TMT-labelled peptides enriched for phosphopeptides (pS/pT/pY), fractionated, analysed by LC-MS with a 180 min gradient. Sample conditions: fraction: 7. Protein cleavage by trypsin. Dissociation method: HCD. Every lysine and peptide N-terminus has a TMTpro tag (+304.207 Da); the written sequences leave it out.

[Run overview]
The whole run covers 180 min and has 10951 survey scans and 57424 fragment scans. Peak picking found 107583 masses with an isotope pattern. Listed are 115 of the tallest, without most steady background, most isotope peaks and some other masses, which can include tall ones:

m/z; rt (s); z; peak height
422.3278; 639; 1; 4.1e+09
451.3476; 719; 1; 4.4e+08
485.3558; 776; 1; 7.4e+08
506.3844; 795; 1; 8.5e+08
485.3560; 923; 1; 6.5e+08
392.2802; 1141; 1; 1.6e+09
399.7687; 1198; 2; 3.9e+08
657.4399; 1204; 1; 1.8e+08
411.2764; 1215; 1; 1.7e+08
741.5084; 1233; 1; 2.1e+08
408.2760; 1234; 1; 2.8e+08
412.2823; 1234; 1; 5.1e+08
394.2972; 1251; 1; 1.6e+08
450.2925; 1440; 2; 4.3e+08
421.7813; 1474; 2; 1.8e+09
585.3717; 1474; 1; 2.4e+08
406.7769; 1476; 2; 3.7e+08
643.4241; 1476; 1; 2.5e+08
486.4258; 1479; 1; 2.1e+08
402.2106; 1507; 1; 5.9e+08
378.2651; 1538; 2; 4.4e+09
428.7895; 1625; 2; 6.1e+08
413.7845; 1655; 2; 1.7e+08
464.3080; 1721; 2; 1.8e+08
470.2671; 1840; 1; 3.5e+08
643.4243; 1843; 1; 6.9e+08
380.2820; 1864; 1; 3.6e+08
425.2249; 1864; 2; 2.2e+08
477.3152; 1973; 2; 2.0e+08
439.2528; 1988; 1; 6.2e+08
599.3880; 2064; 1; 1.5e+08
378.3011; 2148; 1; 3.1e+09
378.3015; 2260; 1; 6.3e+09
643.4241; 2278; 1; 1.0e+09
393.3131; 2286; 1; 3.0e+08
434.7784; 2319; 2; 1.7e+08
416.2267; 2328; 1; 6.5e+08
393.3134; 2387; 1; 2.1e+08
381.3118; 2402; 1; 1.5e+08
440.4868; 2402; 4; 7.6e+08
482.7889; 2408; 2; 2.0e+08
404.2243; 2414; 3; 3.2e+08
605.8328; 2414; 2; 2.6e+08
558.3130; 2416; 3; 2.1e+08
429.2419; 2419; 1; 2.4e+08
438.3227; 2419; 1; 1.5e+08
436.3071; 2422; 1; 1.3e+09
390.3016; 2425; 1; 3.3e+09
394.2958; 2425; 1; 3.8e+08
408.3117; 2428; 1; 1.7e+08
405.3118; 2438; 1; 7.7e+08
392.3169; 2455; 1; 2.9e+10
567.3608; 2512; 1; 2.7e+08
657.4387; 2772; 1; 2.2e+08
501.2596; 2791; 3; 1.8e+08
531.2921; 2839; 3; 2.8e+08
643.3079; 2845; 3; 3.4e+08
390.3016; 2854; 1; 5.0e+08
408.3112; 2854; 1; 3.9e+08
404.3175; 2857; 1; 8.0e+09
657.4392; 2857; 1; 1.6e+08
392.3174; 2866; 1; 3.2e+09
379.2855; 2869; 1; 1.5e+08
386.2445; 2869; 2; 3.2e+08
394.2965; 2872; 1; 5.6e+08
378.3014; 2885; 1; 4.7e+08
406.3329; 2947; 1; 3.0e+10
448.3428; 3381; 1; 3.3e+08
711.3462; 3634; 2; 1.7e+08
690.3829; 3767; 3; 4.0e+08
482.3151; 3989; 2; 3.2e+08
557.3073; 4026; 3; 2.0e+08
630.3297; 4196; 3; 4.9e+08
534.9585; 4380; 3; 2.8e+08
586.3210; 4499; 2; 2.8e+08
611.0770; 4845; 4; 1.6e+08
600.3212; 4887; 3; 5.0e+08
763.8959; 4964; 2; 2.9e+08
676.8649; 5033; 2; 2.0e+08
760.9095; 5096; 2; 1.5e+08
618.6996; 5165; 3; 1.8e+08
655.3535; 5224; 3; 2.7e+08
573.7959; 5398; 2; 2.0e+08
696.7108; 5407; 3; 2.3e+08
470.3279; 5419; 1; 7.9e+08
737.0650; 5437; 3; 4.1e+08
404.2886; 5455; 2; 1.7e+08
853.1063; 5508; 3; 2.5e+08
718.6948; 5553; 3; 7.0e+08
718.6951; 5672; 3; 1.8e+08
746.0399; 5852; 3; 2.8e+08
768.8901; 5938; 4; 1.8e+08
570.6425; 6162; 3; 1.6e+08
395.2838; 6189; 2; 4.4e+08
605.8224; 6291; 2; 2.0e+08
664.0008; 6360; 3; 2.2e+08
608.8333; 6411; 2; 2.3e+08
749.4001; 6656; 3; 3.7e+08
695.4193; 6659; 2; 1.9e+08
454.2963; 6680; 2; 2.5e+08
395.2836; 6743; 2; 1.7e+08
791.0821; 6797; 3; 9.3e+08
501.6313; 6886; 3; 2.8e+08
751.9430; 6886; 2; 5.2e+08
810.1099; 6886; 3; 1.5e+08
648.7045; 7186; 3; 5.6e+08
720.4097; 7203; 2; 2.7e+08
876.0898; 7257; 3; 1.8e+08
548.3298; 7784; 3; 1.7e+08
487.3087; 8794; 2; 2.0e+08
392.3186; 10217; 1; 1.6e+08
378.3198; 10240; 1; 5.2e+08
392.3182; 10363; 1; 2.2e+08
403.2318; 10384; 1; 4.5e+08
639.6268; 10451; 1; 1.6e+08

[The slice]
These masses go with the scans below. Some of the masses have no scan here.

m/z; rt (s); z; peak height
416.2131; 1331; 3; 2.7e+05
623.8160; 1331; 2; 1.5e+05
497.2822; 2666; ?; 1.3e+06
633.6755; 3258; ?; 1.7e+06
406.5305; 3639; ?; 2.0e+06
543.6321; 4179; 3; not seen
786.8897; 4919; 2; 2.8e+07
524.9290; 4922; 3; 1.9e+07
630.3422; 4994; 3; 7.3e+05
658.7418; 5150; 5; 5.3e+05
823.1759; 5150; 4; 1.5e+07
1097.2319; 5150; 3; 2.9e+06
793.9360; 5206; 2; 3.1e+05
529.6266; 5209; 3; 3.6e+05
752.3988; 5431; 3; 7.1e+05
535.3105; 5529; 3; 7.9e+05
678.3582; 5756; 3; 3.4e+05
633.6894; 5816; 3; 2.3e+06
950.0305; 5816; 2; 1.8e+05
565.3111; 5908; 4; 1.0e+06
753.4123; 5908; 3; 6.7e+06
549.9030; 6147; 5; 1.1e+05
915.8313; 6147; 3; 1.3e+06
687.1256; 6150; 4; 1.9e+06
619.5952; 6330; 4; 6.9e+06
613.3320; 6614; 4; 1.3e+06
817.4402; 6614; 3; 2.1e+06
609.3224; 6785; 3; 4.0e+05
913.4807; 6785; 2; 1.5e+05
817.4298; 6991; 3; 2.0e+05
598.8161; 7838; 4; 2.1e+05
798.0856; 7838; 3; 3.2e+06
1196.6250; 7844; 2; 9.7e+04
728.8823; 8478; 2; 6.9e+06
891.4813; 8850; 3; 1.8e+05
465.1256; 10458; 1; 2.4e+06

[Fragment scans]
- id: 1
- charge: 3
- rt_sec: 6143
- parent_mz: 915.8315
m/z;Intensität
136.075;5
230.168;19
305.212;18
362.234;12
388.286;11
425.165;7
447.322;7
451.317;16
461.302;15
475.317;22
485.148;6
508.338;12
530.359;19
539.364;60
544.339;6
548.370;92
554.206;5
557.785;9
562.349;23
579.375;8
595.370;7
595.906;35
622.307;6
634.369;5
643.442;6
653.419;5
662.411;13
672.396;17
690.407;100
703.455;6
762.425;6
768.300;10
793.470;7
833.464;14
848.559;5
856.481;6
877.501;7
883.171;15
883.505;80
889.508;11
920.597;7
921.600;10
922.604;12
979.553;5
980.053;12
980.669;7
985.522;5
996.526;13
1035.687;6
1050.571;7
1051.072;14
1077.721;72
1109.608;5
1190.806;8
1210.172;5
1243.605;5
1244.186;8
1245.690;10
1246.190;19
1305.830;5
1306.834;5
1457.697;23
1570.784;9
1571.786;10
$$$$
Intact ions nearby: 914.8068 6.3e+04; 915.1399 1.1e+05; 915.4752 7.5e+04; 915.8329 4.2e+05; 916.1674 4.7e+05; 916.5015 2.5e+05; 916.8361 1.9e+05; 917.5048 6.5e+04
Interpretation: GLSQPS[Phospho]EEEVDIPKPK
Conf.: very strong, 99%
Fragment ions:
  451.317 y1
  548.370 y2
  980.669 y3
  1077.721 y4
  539.364 y4^2
  1190.806 y5
  595.906 y5^2
  1305.830 y6
  653.419 y6^2
  362.234 b1
  475.317 b2
  562.349 b3
  690.407 b4
  530.359 y2-H2O
  979.553 y12-H3PO4^2
  544.339 b3-H2O
  672.396 b4-H2O
  856.481 b6-H3PO4
  985.522 b7-H3PO4
  1243.605 b9-H3PO4
  1457.697 b11-H3PO4
  1570.784 b12-H3PO4
  1050.571 b14-H3PO4^2
  447.322 a2
  662.411 a4
  883.171 precursor-H3PO4^3
  643.442 int. IPK
  305.212 whole tag
  1051.072 b14-H3PO4^2+i
  1306.834 y6+i
  1571.786 b12-H3PO4+i

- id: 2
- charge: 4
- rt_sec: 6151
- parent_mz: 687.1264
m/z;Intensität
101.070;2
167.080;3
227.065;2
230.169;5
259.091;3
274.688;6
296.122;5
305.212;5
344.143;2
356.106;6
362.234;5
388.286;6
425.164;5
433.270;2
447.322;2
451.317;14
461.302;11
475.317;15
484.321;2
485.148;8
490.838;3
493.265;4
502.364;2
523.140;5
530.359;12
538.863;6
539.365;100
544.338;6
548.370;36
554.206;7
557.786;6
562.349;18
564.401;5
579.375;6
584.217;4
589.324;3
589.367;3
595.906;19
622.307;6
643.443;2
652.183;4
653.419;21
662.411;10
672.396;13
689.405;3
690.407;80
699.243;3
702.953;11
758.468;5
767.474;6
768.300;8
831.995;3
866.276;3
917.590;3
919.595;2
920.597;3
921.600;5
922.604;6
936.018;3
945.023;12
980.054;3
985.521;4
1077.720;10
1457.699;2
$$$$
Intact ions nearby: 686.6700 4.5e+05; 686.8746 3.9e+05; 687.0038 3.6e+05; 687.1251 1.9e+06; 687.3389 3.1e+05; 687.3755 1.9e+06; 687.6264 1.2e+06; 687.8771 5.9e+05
Same neutral mass as scan 1, at another charge and at about the same time. Shared peaks include scan 1's b3, b4, y1, y2, y4, y4^2, y5^2 and y6^2.
Interpretation: GLSQPS[Phospho]EEEVDIPKPK
Conf.: very strong, 99%
Fragment ions:
  451.317 y1
  548.370 y2
  274.688 y2^2
  490.838 y3^2
  1077.720 y4
  539.365 y4^2
  595.906 y5^2
  653.419 y6^2
  702.953 y7^2
  767.474 y8^2
  831.995 y9^2
  362.234 b1
  475.317 b2
  562.349 b3
  690.407 b4
  530.359 y2-H2O
  758.468 y8-H2O^2
  544.338 b3-H2O
  672.396 b4-H2O
  985.521 b7-H3PO4
  1457.699 b11-H3PO4
  447.322 a2
  662.411 a4
  259.091 int. EE
  344.143 int. EVD
  523.140 int. PS[Phospho]EE
  643.443 int. IPK
  652.183 int. PS[Phospho]EEE
  101.070 imm. Q
  305.212 whole tag

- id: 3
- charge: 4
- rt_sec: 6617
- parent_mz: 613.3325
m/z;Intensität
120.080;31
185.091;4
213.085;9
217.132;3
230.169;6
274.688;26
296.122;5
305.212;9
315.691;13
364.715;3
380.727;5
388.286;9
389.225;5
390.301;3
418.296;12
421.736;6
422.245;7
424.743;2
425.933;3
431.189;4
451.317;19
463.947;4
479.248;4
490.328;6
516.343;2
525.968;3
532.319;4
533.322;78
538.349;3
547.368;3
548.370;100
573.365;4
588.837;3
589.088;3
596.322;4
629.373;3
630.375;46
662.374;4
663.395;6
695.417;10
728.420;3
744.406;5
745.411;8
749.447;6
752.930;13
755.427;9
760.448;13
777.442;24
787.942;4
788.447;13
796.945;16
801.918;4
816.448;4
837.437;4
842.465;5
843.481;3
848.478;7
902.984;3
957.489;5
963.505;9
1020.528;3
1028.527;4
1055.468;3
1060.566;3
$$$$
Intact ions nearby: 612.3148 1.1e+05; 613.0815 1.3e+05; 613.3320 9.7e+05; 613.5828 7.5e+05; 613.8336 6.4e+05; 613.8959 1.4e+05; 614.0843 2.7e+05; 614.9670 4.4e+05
Interpretation: LDPFADGGKT[Phospho]PDPK
Conf.: very strong, 99%
Fragment ions:
  451.317 y1
  548.370 y2
  274.688 y2^2
  663.395 y3
  760.448 y4
  380.727 y4^2
  744.406 y8^2
  801.918 y9^2
  837.437 y10^2
  418.296 b1
  533.322 b2
  630.375 b3
  777.442 b4
  848.478 b5
  963.505 b6
  1020.528 b7
  755.427 b9^2
  843.481 y5-H3PO4
  422.245 y5-H3PO4^2
  695.417 y8-H3PO4^2
  752.930 y9-H3PO4^2
  788.447 y10-H3PO4^2
  796.945 b10-H3PO4^2
  902.984 b12-H3PO4^2
  390.301 a1
  749.447 a4
  588.837 precursor-H3PO4^4
  185.091 int. DP-CO
  213.085 int. DP
  431.189 int. DPFA
  490.328 int. GK
  662.374 int. DGGK
  120.080 imm. F
  305.212 whole tag
  589.088 precursor-H3PO4^4+i

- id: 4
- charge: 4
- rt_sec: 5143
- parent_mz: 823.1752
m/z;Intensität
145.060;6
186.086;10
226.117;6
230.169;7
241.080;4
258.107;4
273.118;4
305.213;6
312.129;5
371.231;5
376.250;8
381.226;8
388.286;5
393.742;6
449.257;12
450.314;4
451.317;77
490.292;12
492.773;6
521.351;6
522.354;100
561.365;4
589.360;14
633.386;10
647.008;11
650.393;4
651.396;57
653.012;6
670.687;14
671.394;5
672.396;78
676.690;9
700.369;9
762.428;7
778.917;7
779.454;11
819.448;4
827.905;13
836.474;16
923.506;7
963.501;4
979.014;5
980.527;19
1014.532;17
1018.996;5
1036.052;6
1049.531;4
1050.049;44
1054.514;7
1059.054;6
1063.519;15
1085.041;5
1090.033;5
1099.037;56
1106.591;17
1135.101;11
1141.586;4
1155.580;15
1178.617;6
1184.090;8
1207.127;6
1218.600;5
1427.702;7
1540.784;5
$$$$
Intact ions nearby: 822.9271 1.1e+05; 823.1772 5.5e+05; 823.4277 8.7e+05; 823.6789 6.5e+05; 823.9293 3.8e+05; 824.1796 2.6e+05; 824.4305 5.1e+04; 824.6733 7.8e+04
Interpretation: ANVT[Phospho]PQSSSELRPTTTAALGSGQEAK
Conf.: very strong, 98%
Fragment ions:
  451.317 y1
  522.354 y2
  651.396 y3
  779.454 y4
  836.474 y5
  923.506 y6
  980.527 y7
  376.250 b1
  490.292 b2
  589.360 b3
  827.905 b12^2
  1063.519 b17^2
  1099.037 b18^2
  1155.580 b19^2
  1184.090 b20^2
  633.386 y3-H2O
  762.428 y4-NH3
  381.226 y4-H2O^2
  819.448 y5-NH3
  963.501 y7-NH3
  672.396 b4-H3PO4
  778.917 b12-H3PO4^2
  979.014 b16-H3PO4^2
  1018.996 b16-H2O^2
  1014.532 b17-H3PO4^2
  1054.514 b17-H2O^2
  1050.049 b18-H3PO4^2
  1090.033 b18-H2O^2
  1106.591 b19-H3PO4^2
  1135.101 b20-H3PO4^2
  1178.617 b21-H3PO4^2
  1218.600 b21-H2O^2
  1207.127 b22-H3PO4^2
  561.365 a3
  145.060 int. GS
  186.086 int. GQ
  226.117 int. PQ
  258.107 int. QE
  273.118 int. SGQ
  305.213 whole tag

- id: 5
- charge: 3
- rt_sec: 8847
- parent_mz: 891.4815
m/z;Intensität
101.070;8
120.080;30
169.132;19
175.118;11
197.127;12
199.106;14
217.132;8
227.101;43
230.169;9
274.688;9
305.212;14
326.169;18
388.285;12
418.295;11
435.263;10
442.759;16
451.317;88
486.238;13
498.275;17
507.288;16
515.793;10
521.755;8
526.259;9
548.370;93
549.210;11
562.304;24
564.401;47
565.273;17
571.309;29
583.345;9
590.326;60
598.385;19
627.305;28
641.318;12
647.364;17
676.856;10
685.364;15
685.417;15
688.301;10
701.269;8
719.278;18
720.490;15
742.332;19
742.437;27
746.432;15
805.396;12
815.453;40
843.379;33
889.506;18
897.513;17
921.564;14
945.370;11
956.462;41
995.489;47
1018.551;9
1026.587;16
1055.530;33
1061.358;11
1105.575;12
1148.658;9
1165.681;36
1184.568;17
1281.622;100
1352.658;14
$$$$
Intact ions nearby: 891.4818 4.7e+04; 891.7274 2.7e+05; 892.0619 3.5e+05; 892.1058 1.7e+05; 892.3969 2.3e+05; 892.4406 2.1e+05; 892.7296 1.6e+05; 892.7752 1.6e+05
Interpretation: AMT[Phospho]PPLPVSTQPFSNGVLK
Conf.: strong, 90%
Fragment ions:
  451.317 y1
  564.401 y2
  720.490 y4
  921.564 y6
  1165.681 y8
  583.345 y8^2
  507.288 b2
  688.301 b3
  995.489 b6
  1148.658 y8-NH3
  590.326 b3-H3PO4
  897.513 b6-H3PO4
  101.070 imm. Q
  120.080 imm. F
  305.212 whole tag

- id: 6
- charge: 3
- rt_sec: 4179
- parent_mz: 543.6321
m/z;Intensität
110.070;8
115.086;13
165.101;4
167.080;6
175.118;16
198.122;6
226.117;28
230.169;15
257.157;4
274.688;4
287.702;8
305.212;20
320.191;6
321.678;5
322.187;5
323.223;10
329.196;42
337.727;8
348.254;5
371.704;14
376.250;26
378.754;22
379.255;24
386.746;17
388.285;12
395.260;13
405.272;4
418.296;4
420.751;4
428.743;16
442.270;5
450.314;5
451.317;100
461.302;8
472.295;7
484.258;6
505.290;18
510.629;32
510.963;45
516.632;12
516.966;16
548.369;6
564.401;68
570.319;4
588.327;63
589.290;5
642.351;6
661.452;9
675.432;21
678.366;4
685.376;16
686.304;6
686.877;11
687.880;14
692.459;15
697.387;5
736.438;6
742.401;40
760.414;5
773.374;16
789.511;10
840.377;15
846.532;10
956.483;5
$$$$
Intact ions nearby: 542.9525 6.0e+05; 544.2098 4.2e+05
Interpretation: AET[Phospho]PGPQIK
Conf.: very strong, 99%
Fragment ions:
  451.317 y1
  564.401 y2
  692.459 y3
  789.511 y4
  395.260 y4^2
  846.532 y5
  472.295 y6^2
  376.250 b1
  505.290 b2
  686.304 b3
  840.377 b5
  675.432 y3-NH3
  386.746 y4-NH3^2
  588.327 b3-H3PO4
  685.376 b4-H3PO4
  742.401 b5-H3PO4
  348.254 a1
  198.122 int. PQ-CO
  226.117 int. PQ
  305.212 whole tag

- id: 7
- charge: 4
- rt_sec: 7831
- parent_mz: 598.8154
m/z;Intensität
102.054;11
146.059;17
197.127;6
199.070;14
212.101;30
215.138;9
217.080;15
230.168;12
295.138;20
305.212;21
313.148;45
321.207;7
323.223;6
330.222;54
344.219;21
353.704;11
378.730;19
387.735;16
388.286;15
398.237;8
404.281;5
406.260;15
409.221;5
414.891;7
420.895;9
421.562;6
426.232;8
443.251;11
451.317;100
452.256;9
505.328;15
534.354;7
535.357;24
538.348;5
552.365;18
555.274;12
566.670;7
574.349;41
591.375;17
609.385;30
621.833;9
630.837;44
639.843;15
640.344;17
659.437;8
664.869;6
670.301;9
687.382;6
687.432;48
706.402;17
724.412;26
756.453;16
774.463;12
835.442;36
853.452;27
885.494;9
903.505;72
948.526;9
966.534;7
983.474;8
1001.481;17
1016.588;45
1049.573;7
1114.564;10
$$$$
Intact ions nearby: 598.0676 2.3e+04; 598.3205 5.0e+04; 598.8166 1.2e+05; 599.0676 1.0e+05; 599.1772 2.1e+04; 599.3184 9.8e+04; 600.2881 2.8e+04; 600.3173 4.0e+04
Interpretation: TVS[Phospho]ISEIPNTLEDGTK
Conf.: very strong, 98%
Fragment ions:
  451.317 y1
  552.365 y2
  609.385 y3
  724.412 y4
  853.452 y5
  966.534 y6
  639.843 y9^2
  406.260 b1
  505.328 b2
  1001.481 b6
  1114.564 b7
  534.354 y2-H2O
  591.375 y3-H2O
  706.402 y4-H2O
  353.704 y4-H2O^2
  835.442 y5-H2O
  948.526 y6-H2O
  1049.573 y7-H2O
  630.837 y9-H2O^2
  687.382 y10-H2O^2
  574.349 b3-H3PO4
  687.432 b4-H3PO4
  774.463 b5-H3PO4
  903.505 b6-H3PO4
  983.474 b6-H2O
  1016.588 b7-H3PO4
  197.127 int. TL-H2O
  199.070 int. SE-H2O
  212.101 int. PN
  215.138 int. TL
  217.080 int. SE
  295.138 int. PNT-H2O
  313.148 int. PNT
  426.232 int. IPNT
  443.251 int. ISEI
  555.274 int. PNTLE
  670.301 int. PNTLED
  102.054 imm. E
  305.212 whole tag
  640.344 y9^2+i

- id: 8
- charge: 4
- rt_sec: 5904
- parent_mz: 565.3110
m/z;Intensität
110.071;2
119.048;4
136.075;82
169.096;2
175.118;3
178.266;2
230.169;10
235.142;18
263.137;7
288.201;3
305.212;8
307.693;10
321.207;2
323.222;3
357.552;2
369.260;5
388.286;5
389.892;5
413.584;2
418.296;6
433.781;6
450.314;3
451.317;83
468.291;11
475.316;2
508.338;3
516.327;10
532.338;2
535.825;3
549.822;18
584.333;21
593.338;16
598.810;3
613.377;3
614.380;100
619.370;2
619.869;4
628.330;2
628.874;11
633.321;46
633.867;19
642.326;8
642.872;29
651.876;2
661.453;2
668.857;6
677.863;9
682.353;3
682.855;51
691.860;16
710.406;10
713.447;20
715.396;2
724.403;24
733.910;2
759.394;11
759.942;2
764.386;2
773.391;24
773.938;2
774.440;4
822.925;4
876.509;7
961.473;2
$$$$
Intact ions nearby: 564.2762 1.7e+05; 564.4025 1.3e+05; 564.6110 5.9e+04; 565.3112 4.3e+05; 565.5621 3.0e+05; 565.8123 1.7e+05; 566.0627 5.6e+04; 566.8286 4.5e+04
Interpretation: KES[Phospho]YSVYVYK
Conf.: very strong, 99%
Fragment ions:
  451.317 y1
  614.380 y2
  307.693 y2^2
  713.447 y3
  876.509 y4
  369.260 b1^2
  433.781 b2^2
  598.810 b4^2
  642.326 b5^2
  691.860 b6^2
  773.391 b7^2
  822.925 b8^2
  468.291 b3-H3PO4^2
  549.822 b4-H3PO4^2
  593.338 b5-H3PO4^2
  633.321 b5-H2O^2
  642.872 b6-H3PO4^2
  682.855 b6-H2O^2
  724.403 b7-H3PO4^2
  764.386 b7-H2O^2
  773.938 b8-H3PO4^2
  235.142 int. VY-CO
  263.137 int. VY
  136.075 imm. Y
  305.212 whole tag
  774.440 b8-H3PO4^2+i

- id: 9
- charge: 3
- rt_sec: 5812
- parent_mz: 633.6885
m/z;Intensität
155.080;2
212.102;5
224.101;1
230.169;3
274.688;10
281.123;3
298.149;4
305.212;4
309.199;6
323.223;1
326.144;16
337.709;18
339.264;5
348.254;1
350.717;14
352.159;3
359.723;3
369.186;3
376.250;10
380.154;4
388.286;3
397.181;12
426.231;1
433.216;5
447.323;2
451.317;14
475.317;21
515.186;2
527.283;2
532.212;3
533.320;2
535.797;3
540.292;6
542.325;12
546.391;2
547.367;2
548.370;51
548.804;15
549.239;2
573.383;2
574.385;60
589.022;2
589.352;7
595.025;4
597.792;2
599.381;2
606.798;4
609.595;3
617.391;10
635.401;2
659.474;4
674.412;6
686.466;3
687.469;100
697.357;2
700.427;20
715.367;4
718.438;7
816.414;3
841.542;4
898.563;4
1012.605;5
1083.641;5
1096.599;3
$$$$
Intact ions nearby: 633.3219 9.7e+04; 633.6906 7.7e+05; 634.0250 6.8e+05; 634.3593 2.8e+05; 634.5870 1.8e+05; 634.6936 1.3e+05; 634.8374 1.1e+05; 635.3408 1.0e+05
Interpretation: AVVLPGGNATS[Phospho]PK
Conf.: very strong, 99%
Fragment ions:
  451.317 y1
  548.370 y2
  274.688 y2^2
  715.367 y3
  816.414 y4
  606.798 y9^2
  376.250 b1
  475.317 b2
  574.385 b3
  687.469 b4
  841.542 b6
  898.563 b7
  1012.605 b8
  1083.641 b9
  617.391 y3-H3PO4
  697.357 y3-H2O
  309.199 y3-H3PO4^2
  718.438 y4-H3PO4
  359.723 y4-H3PO4^2
  597.792 y9-H2O^2
  348.254 a1
  447.323 a2
  546.391 a3
  659.474 a4
  155.080 int. PG
  212.102 int. PGG
  326.144 int. PGGN
  397.181 int. PGGNA
  305.212 whole tag

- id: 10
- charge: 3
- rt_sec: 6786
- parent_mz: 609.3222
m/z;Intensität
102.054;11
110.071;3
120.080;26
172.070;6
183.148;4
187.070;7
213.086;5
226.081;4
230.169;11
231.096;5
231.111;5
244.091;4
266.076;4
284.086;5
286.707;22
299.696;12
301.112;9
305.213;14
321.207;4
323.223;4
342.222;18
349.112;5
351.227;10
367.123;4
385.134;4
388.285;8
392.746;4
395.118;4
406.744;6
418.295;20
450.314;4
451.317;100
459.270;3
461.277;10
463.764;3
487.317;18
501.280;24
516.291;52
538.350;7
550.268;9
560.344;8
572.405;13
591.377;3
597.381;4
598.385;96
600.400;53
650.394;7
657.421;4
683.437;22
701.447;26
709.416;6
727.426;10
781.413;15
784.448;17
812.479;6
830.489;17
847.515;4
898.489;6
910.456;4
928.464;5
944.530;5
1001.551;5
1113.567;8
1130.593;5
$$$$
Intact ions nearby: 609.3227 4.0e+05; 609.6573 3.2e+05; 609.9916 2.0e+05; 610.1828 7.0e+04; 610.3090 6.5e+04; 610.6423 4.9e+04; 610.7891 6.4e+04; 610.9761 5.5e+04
Interpretation: LS[Phospho]ITENGEFK
Conf.: very strong, 99%
Fragment ions:
  451.317 y1
  598.385 y2
  299.696 y2^2
  727.426 y3
  784.448 y4
  898.489 y5
  418.295 b1
  928.464 b5
  709.416 y3-H2O
  487.317 b2-H3PO4
  600.400 b3-H3PO4
  701.447 b4-H3PO4
  781.413 b4-H2O
  830.489 b5-H3PO4
  910.456 b5-H2O
  944.530 b6-H3PO4
  1001.551 b7-H3PO4
  1130.593 b8-H3PO4
  172.070 int. NG
  187.070 int. GE
  213.086 int. TE-H2O
  226.081 int. EN-H2O
  231.096 int. TE
  244.091 int. EN
  301.112 int. ENG
  102.054 imm. E
  120.080 imm. F
  305.213 whole tag

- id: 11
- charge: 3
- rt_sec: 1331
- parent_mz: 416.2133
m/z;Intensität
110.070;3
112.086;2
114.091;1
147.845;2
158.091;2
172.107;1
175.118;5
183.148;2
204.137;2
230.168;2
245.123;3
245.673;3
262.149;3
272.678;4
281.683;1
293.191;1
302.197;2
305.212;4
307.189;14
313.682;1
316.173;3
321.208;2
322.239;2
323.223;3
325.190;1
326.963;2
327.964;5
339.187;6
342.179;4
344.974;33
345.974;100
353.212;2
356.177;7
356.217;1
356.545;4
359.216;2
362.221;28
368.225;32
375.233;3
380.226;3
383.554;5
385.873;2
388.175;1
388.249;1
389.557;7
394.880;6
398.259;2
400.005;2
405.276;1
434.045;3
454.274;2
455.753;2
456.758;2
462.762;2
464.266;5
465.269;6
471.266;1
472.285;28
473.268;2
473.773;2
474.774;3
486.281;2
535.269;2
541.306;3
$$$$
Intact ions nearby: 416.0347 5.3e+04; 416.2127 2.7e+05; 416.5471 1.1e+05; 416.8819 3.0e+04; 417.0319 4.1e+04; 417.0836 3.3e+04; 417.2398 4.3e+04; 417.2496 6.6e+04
Interpretation: M[Oxidation]RS[Phospho]PISR
Conf.: very strong, 99%
Fragment ions:
  175.118 y1
  262.149 y2
  375.233 y3
  472.285 y4
  388.175 b3^2
  158.091 y1-NH3
  245.123 y2-NH3
  454.274 y4-H2O
  541.306 y5-H3PO4
  339.187 b3-H3PO4^2
  383.554 precursor-H3PO4^3
  394.880 precursor-CH4SO^3
  112.086 imm. R-NH3
  305.212 whole tag

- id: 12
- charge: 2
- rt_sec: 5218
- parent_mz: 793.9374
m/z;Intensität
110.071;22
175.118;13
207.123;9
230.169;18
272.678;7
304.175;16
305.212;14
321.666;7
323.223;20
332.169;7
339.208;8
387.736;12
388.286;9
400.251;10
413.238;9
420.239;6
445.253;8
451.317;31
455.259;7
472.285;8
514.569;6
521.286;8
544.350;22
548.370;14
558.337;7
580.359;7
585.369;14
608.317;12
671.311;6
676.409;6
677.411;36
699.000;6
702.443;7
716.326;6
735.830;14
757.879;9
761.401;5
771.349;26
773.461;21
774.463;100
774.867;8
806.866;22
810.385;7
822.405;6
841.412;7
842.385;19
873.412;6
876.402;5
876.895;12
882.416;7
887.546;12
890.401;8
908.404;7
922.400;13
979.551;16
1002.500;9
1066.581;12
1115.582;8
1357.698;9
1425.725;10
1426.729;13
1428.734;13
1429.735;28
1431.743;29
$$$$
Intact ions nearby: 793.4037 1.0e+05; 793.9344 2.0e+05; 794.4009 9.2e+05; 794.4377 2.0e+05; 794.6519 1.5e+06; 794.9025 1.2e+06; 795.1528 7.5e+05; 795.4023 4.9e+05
Interpretation: SESPPAELPSLR
Conf.: strong, 90%
Fragment ions:
  175.118 y1
  472.285 y4
  585.369 y5
  979.551 y9
  1066.581 y10
  521.286 b2
  608.317 b3
  1002.500 b7
  1115.582 b8
  455.259 y4-NH3
  305.212 whole tag

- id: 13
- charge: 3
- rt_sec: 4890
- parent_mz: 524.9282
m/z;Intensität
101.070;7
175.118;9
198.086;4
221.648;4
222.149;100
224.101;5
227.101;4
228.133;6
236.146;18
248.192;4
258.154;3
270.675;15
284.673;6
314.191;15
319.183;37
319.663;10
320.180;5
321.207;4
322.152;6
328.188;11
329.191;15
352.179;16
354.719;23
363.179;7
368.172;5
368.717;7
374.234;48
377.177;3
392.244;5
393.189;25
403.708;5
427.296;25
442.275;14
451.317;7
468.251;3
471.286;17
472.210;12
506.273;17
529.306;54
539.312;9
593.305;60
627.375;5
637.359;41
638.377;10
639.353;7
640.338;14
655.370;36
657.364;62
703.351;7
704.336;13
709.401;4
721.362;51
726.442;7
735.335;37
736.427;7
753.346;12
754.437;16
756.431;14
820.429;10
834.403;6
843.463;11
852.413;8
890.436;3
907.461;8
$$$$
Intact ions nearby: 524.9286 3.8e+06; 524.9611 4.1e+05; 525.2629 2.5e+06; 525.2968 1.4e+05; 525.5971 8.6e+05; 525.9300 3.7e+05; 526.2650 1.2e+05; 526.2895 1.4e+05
Interpretation: S[Phospho]PPSVQSLAM[Oxidation]R
Conf.: very strong, 99%
Fragment ions:
  175.118 y1
  322.152 y2
  393.189 y3
  506.273 y4
  593.305 y5
  721.362 y6
  820.429 y7
  907.461 y8
  472.210 b1
  753.346 b4
  852.413 b5
  258.154 y2-CH4SO
  329.191 y3-CH4SO
  442.275 y4-CH4SO
  529.306 y5-CH4SO
  657.364 y6-CH4SO
  703.351 y6-H2O
  704.336 y6-NH3
  352.179 y6-H2O^2
  756.431 y7-CH4SO
  843.463 y8-CH4SO
  890.436 y8-NH3
  471.286 b2-H3PO4
  655.370 b4-H3PO4
  735.335 b4-H2O
  754.437 b5-H3PO4
  834.403 b5-H2O
  101.070 imm. Q

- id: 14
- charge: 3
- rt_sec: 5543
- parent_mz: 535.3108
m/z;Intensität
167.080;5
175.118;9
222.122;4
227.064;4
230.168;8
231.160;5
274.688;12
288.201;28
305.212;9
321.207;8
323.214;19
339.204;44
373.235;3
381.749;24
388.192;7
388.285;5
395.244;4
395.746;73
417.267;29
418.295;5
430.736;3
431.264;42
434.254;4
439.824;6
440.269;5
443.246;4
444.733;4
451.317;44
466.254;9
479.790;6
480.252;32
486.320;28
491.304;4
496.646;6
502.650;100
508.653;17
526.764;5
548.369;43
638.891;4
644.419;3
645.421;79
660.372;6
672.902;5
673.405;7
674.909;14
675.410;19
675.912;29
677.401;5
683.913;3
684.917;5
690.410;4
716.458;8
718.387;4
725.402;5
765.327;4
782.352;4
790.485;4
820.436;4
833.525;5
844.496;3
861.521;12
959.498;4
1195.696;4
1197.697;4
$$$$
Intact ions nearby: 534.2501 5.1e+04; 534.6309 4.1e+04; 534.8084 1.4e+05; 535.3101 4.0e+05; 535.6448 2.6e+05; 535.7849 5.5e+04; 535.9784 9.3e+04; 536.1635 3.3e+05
Interpretation: RFS[Phospho]LAPPK
Conf.: very strong, 98%
Fragment ions:
  451.317 y1
  548.369 y2
  274.688 y2^2
  645.421 y3
  323.214 y3^2
  716.458 y4
  231.160 b1^2
  388.192 b3^2
  444.733 b4^2
  959.498 b5
  480.252 b5^2
  677.401 b3-H3PO4
  339.204 b3-H3PO4^2
  790.485 b4-H3PO4
  395.746 b4-H3PO4^2
  861.521 b5-H3PO4
  431.264 b5-H3PO4^2
  479.790 b6-H3PO4^2
  502.650 precursor-H3PO4^3
  305.212 whole tag

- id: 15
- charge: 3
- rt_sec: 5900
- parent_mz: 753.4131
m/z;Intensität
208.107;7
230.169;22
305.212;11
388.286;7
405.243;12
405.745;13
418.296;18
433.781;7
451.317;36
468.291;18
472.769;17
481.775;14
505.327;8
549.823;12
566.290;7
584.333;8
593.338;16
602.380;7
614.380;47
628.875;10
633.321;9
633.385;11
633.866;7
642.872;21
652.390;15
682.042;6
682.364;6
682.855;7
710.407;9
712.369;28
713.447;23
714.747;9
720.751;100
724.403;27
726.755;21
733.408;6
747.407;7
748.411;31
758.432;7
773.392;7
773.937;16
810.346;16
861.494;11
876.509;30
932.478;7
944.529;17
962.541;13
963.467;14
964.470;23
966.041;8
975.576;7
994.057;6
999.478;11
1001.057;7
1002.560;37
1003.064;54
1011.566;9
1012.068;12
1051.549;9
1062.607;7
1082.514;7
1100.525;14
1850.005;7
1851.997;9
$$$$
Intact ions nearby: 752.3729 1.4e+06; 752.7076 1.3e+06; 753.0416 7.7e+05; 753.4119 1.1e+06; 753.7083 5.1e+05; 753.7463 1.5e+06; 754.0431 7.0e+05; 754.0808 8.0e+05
Same neutral mass as scan 8, in a different charge state and at about the same time. Shared peaks include scan 8's b2^2, b7^2, y1, y2, y3 and y4.
Interpretation: KES[Phospho]YSVYVYK
Conf.: very strong, 99%
Fragment ions:
  451.317 y1
  614.380 y2
  713.447 y3
  876.509 y4
  975.576 y5
  1062.607 y6
  433.781 b2^2
  773.392 b7^2
  712.369 y9-H3PO4^2
  468.291 b3-H3PO4^2
  549.823 b4-H3PO4^2
  593.338 b5-H3PO4^2
  633.321 b5-H2O^2
  642.872 b6-H3PO4^2
  682.855 b6-H2O^2
  724.403 b7-H3PO4^2
  773.937 b8-H3PO4^2
  720.751 precursor-H3PO4^3
  747.407 precursor-H2O^3
  305.212 whole tag

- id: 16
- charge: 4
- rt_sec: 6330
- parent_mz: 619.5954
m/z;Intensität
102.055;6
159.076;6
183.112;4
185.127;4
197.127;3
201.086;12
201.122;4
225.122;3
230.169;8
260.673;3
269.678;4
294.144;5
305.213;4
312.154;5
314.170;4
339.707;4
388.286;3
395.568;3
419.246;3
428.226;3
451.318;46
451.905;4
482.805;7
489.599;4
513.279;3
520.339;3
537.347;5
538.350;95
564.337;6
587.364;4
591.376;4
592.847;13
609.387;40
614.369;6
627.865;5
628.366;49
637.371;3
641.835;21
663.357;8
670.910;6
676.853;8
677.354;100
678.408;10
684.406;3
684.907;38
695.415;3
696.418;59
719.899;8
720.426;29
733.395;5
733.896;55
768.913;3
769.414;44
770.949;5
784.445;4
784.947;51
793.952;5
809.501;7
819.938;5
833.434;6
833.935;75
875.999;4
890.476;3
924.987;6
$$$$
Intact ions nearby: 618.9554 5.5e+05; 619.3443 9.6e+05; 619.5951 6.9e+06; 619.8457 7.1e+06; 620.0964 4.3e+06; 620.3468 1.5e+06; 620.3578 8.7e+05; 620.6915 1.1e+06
Interpretation: KTGS[Phospho]YGALAEISASK
Conf.: moderate, 75%
Other contenders: KT[Phospho]GSYGALAEISASK, very weak, 20%
Positional isomers that this scan does not fully resolve.
Fragment ions, taking the likeliest candidate:
  451.318 y1
  538.350 y2
  269.678 y2^2
  609.387 y3
  696.418 y4
  809.501 y5
  641.835 b6^2
  677.354 b7^2
  733.896 b8^2
  769.414 b9^2
  833.935 b10^2
  890.476 b11^2
  520.339 y2-H2O
  260.673 y2-H2O^2
  591.376 y3-H2O
  678.408 y4-H2O
  339.707 y4-H2O^2
  482.805 b4-H3PO4^2
  564.337 b5-H3PO4^2
  592.847 b6-H3PO4^2
  628.366 b7-H3PO4^2
  684.907 b8-H3PO4^2
  720.426 b9-H3PO4^2
  784.947 b10-H3PO4^2
  924.987 b12-H2O^2
  159.076 int. TG
  183.112 int. IS-H2O
  185.127 int. AL
  201.086 int. AE
  201.122 int. IS
  314.170 int. LAE
  102.055 imm. E
  305.213 whole tag

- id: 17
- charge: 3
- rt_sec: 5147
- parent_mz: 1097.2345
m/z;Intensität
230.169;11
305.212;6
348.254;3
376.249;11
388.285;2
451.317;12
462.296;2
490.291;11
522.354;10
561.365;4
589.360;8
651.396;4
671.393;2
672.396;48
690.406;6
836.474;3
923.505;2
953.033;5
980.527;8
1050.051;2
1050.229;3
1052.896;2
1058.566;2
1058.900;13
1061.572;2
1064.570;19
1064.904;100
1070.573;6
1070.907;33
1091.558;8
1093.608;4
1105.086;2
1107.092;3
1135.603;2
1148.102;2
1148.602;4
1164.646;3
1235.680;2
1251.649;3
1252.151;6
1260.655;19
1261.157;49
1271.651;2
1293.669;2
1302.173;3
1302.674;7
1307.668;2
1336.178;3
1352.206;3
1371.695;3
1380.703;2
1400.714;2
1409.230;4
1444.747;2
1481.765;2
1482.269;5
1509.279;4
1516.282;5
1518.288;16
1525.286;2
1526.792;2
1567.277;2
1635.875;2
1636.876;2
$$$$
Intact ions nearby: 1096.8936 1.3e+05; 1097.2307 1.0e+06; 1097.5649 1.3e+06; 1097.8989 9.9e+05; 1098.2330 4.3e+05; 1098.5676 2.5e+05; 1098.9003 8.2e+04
The same neutral mass as scan 4, in a different charge state and at about the same time. The peaks in common include that scan's b2, b3, y1, y2, y3, y5, y6 and y7.
Interpretation: ANVT[Phospho]PQSSSELRPTTTAALGSGQEAK
Conf.: weak, 60%
Other contenders: ANVTPQS[Phospho]SSELRPTTTAALGSGQEAK, very weak, 15%; ANVTPQSS[Phospho]SELRPTTTAALGSGQEAK, very weak, 10%; ANVTPQSSS[Phospho]ELRPTTTAALGSGQEAK, very weak, 5%
Positional isomers that this scan does not fully resolve.
Fragment ions, taking the likeliest candidate:
  451.317 y1
  522.354 y2
  651.396 y3
  836.474 y5
  923.505 y6
  980.527 y7
  1093.608 y8
  1164.646 y9
  1235.680 y10
  1635.875 y14
  953.033 y16^2
  1148.102 y20^2
  1260.655 y22^2
  376.249 b1
  490.291 b2
  589.360 b3
  1251.649 y22-H2O^2
  1252.151 y22-NH3^2
  1302.173 y23-H3PO4^2
  672.396 b4-H3PO4
  1050.051 b18-H3PO4^2
  348.254 a1
  462.296 a2
  561.365 a3
  1064.570 precursor-H3PO4^3
  1091.558 precursor-NH3^3
  305.212 whole tag
  1148.602 y20^2+i
  1261.157 y22^2+i
  1302.674 y23-H3PO4^2+i
  1636.876 y14+i

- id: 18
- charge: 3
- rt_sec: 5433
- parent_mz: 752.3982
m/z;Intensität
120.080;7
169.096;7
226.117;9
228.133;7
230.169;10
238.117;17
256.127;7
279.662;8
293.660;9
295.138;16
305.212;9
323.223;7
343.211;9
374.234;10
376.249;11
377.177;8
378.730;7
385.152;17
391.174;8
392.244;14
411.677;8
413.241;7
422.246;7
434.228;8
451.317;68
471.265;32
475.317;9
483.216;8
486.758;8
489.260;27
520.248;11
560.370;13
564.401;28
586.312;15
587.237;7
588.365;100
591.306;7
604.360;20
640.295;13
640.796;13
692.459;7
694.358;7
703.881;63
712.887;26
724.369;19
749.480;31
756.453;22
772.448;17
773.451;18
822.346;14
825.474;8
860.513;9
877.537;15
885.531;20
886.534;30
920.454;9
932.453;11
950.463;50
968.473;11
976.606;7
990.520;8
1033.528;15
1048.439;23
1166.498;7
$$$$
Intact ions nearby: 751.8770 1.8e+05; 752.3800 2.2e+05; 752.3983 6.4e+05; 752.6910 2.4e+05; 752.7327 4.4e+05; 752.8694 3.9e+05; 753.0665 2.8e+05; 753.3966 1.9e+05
Interpretation: DS[Phospho]PPPSSNIVQGQIK
Conf.: strong, 95%
Fragment ions:
  451.317 y1
  564.401 y2
  692.459 y3
  749.480 y4
  877.537 y5
  976.606 y6
  587.237 b2
  1166.498 b8
  860.513 y5-NH3
  489.260 b2-H3PO4
  586.312 b3-H3PO4
  392.244 a1
  483.216 int. PPSSN
  305.212 whole tag

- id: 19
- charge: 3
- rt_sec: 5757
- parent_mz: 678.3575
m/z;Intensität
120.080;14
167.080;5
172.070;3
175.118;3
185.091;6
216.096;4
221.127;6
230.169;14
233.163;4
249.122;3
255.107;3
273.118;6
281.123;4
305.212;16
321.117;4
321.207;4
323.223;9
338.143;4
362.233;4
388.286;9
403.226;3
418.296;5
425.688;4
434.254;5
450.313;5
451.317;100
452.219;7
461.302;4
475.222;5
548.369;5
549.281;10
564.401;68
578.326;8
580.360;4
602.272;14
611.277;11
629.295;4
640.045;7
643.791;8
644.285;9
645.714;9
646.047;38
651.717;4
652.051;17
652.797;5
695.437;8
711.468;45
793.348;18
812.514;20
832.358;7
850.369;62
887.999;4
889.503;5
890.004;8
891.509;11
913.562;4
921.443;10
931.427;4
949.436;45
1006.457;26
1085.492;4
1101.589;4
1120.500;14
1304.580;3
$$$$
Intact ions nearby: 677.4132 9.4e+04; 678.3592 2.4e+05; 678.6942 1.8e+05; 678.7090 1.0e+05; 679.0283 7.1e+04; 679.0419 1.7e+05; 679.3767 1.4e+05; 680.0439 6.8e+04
Interpretation: EDEDGVGNTTFLK
Conf.: very strong, 99%
Fragment ions:
  451.317 y1
  564.401 y2
  711.468 y3
  812.514 y4
  913.562 y5
  434.254 b1
  549.281 b2
  793.348 b4
  850.369 b5
  949.436 b6
  1006.457 b7
  1120.500 b8
  832.358 b5-H2O
  931.427 b6-H2O
  1304.580 b10-H2O
  921.443 a6
  172.070 int. GN
  216.096 int. NT
  221.127 int. TF-CO
  249.122 int. TF
  255.107 int. GNT-H2O
  273.118 int. GNT
  120.080 imm. F
  305.212 whole tag

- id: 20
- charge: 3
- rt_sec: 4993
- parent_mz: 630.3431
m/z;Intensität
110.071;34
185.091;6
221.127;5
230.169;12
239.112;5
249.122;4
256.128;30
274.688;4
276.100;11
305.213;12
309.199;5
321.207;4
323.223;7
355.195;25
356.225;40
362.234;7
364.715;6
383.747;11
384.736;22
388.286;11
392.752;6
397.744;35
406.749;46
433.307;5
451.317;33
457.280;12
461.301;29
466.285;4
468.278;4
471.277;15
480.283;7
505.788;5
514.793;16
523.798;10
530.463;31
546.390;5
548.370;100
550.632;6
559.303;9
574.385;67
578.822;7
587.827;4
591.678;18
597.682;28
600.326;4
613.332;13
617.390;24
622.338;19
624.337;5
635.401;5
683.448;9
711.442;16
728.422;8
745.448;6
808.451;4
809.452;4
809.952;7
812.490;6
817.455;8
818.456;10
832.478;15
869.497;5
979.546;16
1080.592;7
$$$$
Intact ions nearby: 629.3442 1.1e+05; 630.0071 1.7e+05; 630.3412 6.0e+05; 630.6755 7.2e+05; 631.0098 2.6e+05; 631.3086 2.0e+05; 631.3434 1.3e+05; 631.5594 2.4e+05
Interpretation: GVLHTFSQS[Phospho]PK
Conf.: strong, 90%
Other contenders: GVLHTFS[Phospho]QSPK, very weak, 10%
Positional isomers that this scan does not fully resolve.
Fragment ions, taking the likeliest candidate:
  451.317 y1
  548.370 y2
  274.688 y2^2
  362.234 b1
  461.301 b2
  574.385 b3
  711.442 b4
  356.225 b4^2
  812.490 b5
  406.749 b5^2
  480.283 b6^2
  523.798 b7^2
  587.827 b8^2
  617.390 y3-H3PO4
  309.199 y3-H3PO4^2
  745.448 y4-H3PO4
  832.478 y5-H3PO4
  979.546 y6-H3PO4
  1080.592 y7-H3PO4
  397.744 b5-H2O^2
  471.277 b6-H2O^2
  514.793 b7-H2O^2
  578.822 b8-H2O^2
  622.338 b9-H3PO4^2
  433.307 a2
  546.390 a3
  683.448 a4
  597.682 precursor-H3PO4^3
  624.337 precursor-H2O^3
  221.127 int. TF-CO
  239.112 int. HT
  249.122 int. TF
  110.071 imm. H
  305.213 whole tag

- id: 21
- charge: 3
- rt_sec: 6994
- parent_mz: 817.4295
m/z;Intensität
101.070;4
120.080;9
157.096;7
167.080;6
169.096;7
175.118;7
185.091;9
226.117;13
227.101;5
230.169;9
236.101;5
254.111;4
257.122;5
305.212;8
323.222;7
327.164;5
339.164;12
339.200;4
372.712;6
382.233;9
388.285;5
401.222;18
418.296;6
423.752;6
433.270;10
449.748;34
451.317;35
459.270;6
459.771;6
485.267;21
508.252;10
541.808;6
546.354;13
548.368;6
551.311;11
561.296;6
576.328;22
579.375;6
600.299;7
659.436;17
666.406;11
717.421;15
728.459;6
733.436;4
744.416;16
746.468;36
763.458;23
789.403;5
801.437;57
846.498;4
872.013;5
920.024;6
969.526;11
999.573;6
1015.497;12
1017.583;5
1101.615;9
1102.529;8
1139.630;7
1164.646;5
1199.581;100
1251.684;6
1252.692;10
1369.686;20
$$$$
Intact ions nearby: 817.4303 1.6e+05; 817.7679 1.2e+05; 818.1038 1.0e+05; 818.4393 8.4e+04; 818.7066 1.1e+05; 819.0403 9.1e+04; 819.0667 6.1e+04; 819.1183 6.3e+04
Interpretation: QLLSPSSFSPSAT[Phospho]PSQK
Conf.: very strong, 98%
Fragment ions:
  451.317 y1
  579.375 y2
  666.406 y3
  763.458 y4
  382.233 y4^2
  508.252 y6^2
  1102.529 y7
  1199.581 y8
  600.299 y8^2
  433.270 b1
  546.354 b2
  659.436 b3
  746.468 b4
  1017.583 b7
  1164.646 b8
  1251.684 b9
  846.498 y5-H3PO4
  423.752 y5-H3PO4^2
  459.270 y6-H3PO4^2
  1101.615 y8-H3PO4
  551.311 y8-H3PO4^2
  728.459 b4-H2O
  999.573 b7-H2O
  157.096 int. SP-CO
  167.080 int. SP-H2O
  185.091 int. SP
  101.070 imm. Q
  120.080 imm. F
  305.212 whole tag
  459.771 y6-H3PO4^2+i

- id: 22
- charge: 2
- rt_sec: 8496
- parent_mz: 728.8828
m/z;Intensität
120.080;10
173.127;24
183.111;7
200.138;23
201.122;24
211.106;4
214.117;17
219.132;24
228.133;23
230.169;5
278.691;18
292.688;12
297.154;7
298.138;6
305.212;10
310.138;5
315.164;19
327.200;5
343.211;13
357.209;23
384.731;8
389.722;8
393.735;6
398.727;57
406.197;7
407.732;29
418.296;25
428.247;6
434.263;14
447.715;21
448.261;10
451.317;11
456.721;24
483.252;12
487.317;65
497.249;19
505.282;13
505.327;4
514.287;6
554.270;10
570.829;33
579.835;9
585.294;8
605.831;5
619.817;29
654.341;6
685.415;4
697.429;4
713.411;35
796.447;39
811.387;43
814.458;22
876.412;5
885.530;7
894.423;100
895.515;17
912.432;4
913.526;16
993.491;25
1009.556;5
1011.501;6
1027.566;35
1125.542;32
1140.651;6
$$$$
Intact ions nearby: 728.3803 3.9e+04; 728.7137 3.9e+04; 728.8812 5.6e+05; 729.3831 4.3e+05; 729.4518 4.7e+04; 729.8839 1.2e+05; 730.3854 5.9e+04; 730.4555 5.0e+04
Interpretation: IS[Phospho]PETVNLSI
Conf.: very strong, 99%
Fragment ions:
  219.132 y2
  418.296 b1
  585.294 b2
  811.387 b4
  912.432 b5
  1011.501 b6
  1125.542 b7
  201.122 y2-H2O
  428.247 y4-H2O
  487.317 b2-H3PO4
  713.411 b4-H3PO4
  814.458 b5-H3PO4
  894.423 b5-H2O
  913.526 b6-H3PO4
  993.491 b6-H2O
  1027.566 b7-H3PO4
  1140.651 b8-H3PO4
  200.138 int. NL-CO
  214.117 int. VN
  228.133 int. NL
  297.154 int. TVN-H2O
  315.164 int. TVN
  327.200 int. VNL
  654.341 int. PETVNL
  305.212 whole tag

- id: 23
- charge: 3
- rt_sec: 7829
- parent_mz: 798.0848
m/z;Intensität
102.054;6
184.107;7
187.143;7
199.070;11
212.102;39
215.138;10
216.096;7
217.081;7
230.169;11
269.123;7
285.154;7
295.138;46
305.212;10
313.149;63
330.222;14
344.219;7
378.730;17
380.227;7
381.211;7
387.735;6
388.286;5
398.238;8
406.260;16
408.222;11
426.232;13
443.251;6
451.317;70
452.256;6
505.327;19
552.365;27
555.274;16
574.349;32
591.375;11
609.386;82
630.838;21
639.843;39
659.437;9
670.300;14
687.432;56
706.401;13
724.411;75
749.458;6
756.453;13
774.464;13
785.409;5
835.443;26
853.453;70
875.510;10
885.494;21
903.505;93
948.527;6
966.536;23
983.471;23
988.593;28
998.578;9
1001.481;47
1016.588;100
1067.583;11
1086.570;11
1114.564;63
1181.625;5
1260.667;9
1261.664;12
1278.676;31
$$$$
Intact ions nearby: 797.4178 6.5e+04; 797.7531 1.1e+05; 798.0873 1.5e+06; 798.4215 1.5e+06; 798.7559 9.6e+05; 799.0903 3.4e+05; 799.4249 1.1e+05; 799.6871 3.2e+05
The same neutral mass as scan 7, at another charge and at about the same time. Recurring here: scan 7's b7, y1, y2, y3, y4, y5, y6 and y9^2.
Interpretation: TVS[Phospho]ISEIPNTLEDGTK
Conf.: very strong, 99%
Fragment ions:
  451.317 y1
  552.365 y2
  609.386 y3
  724.411 y4
  853.453 y5
  966.536 y6
  1067.583 y7
  1181.625 y8
  1278.676 y9
  639.843 y9^2
  406.260 b1
  505.327 b2
  785.409 b4
  1001.481 b6
  1114.564 b7
  591.375 y3-H2O
  706.401 y4-H2O
  835.443 y5-H2O
  948.527 y6-H2O
  1260.667 y9-H2O
  630.838 y9-H2O^2
  574.349 b3-H3PO4
  687.432 b4-H3PO4
  774.464 b5-H3PO4
  903.505 b6-H3PO4
  983.471 b6-H2O
  1016.588 b7-H3PO4
  1086.570 a7
  184.107 int. PN-CO
  187.143 int. TL-CO
  199.070 int. SE-H2O
  212.102 int. PN
  215.138 int. TL
  216.096 int. NT
  217.081 int. SE
  295.138 int. PNT-H2O
  313.149 int. PNT
  426.232 int. IPNT
  555.274 int. PNTLE
  670.300 int. PNTLED
  102.054 imm. E
  305.212 whole tag
  1261.664 y9-H2O+i

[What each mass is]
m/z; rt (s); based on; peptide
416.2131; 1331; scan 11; M[Oxidation]RS[Phospho]PISR
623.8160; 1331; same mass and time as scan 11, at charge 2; M[Oxidation]RS[Phospho]PISR
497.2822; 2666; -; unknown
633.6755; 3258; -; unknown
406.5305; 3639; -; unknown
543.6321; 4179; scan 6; AET[Phospho]PGPQIK
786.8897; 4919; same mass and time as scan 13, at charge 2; S[Phospho]PPSVQSLAM[Oxidation]R
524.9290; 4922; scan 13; S[Phospho]PPSVQSLAM[Oxidation]R
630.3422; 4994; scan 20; GVLHTFSQS[Phospho]PK (site uncertain)
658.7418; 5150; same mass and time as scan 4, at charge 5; ANVT[Phospho]PQSSSELRPTTTAALGSGQEAK
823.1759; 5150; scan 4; ANVT[Phospho]PQSSSELRPTTTAALGSGQEAK
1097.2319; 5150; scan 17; ANVT[Phospho]PQSSSELRPTTTAALGSGQEAK (site uncertain)
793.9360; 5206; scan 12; SESPPAELPSLR
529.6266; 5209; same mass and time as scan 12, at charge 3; SESPPAELPSLR
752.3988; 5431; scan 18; DS[Phospho]PPPSSNIVQGQIK
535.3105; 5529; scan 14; RFS[Phospho]LAPPK
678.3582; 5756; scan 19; EDEDGVGNTTFLK
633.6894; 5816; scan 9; AVVLPGGNATS[Phospho]PK
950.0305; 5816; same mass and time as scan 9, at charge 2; AVVLPGGNATS[Phospho]PK
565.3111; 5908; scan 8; KES[Phospho]YSVYVYK
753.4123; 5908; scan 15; KES[Phospho]YSVYVYK
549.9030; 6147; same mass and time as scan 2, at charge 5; GLSQPS[Phospho]EEEVDIPKPK
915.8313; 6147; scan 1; GLSQPS[Phospho]EEEVDIPKPK
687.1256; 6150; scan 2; GLSQPS[Phospho]EEEVDIPKPK
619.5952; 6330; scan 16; KTGS[Phospho]YGALAEISASK (site uncertain)
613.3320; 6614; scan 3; LDPFADGGKT[Phospho]PDPK
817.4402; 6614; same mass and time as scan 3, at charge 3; LDPFADGGKT[Phospho]PDPK
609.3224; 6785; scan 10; LS[Phospho]ITENGEFK
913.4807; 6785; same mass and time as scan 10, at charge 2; LS[Phospho]ITENGEFK
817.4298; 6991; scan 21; QLLSPSSFSPSAT[Phospho]PSQK
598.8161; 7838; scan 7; TVS[Phospho]ISEIPNTLEDGTK
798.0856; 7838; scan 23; TVS[Phospho]ISEIPNTLEDGTK
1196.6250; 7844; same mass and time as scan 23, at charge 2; TVS[Phospho]ISEIPNTLEDGTK
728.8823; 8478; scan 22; IS[Phospho]PETVNLSI
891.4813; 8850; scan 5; AMT[Phospho]PPLPVSTQPFSNGVLK
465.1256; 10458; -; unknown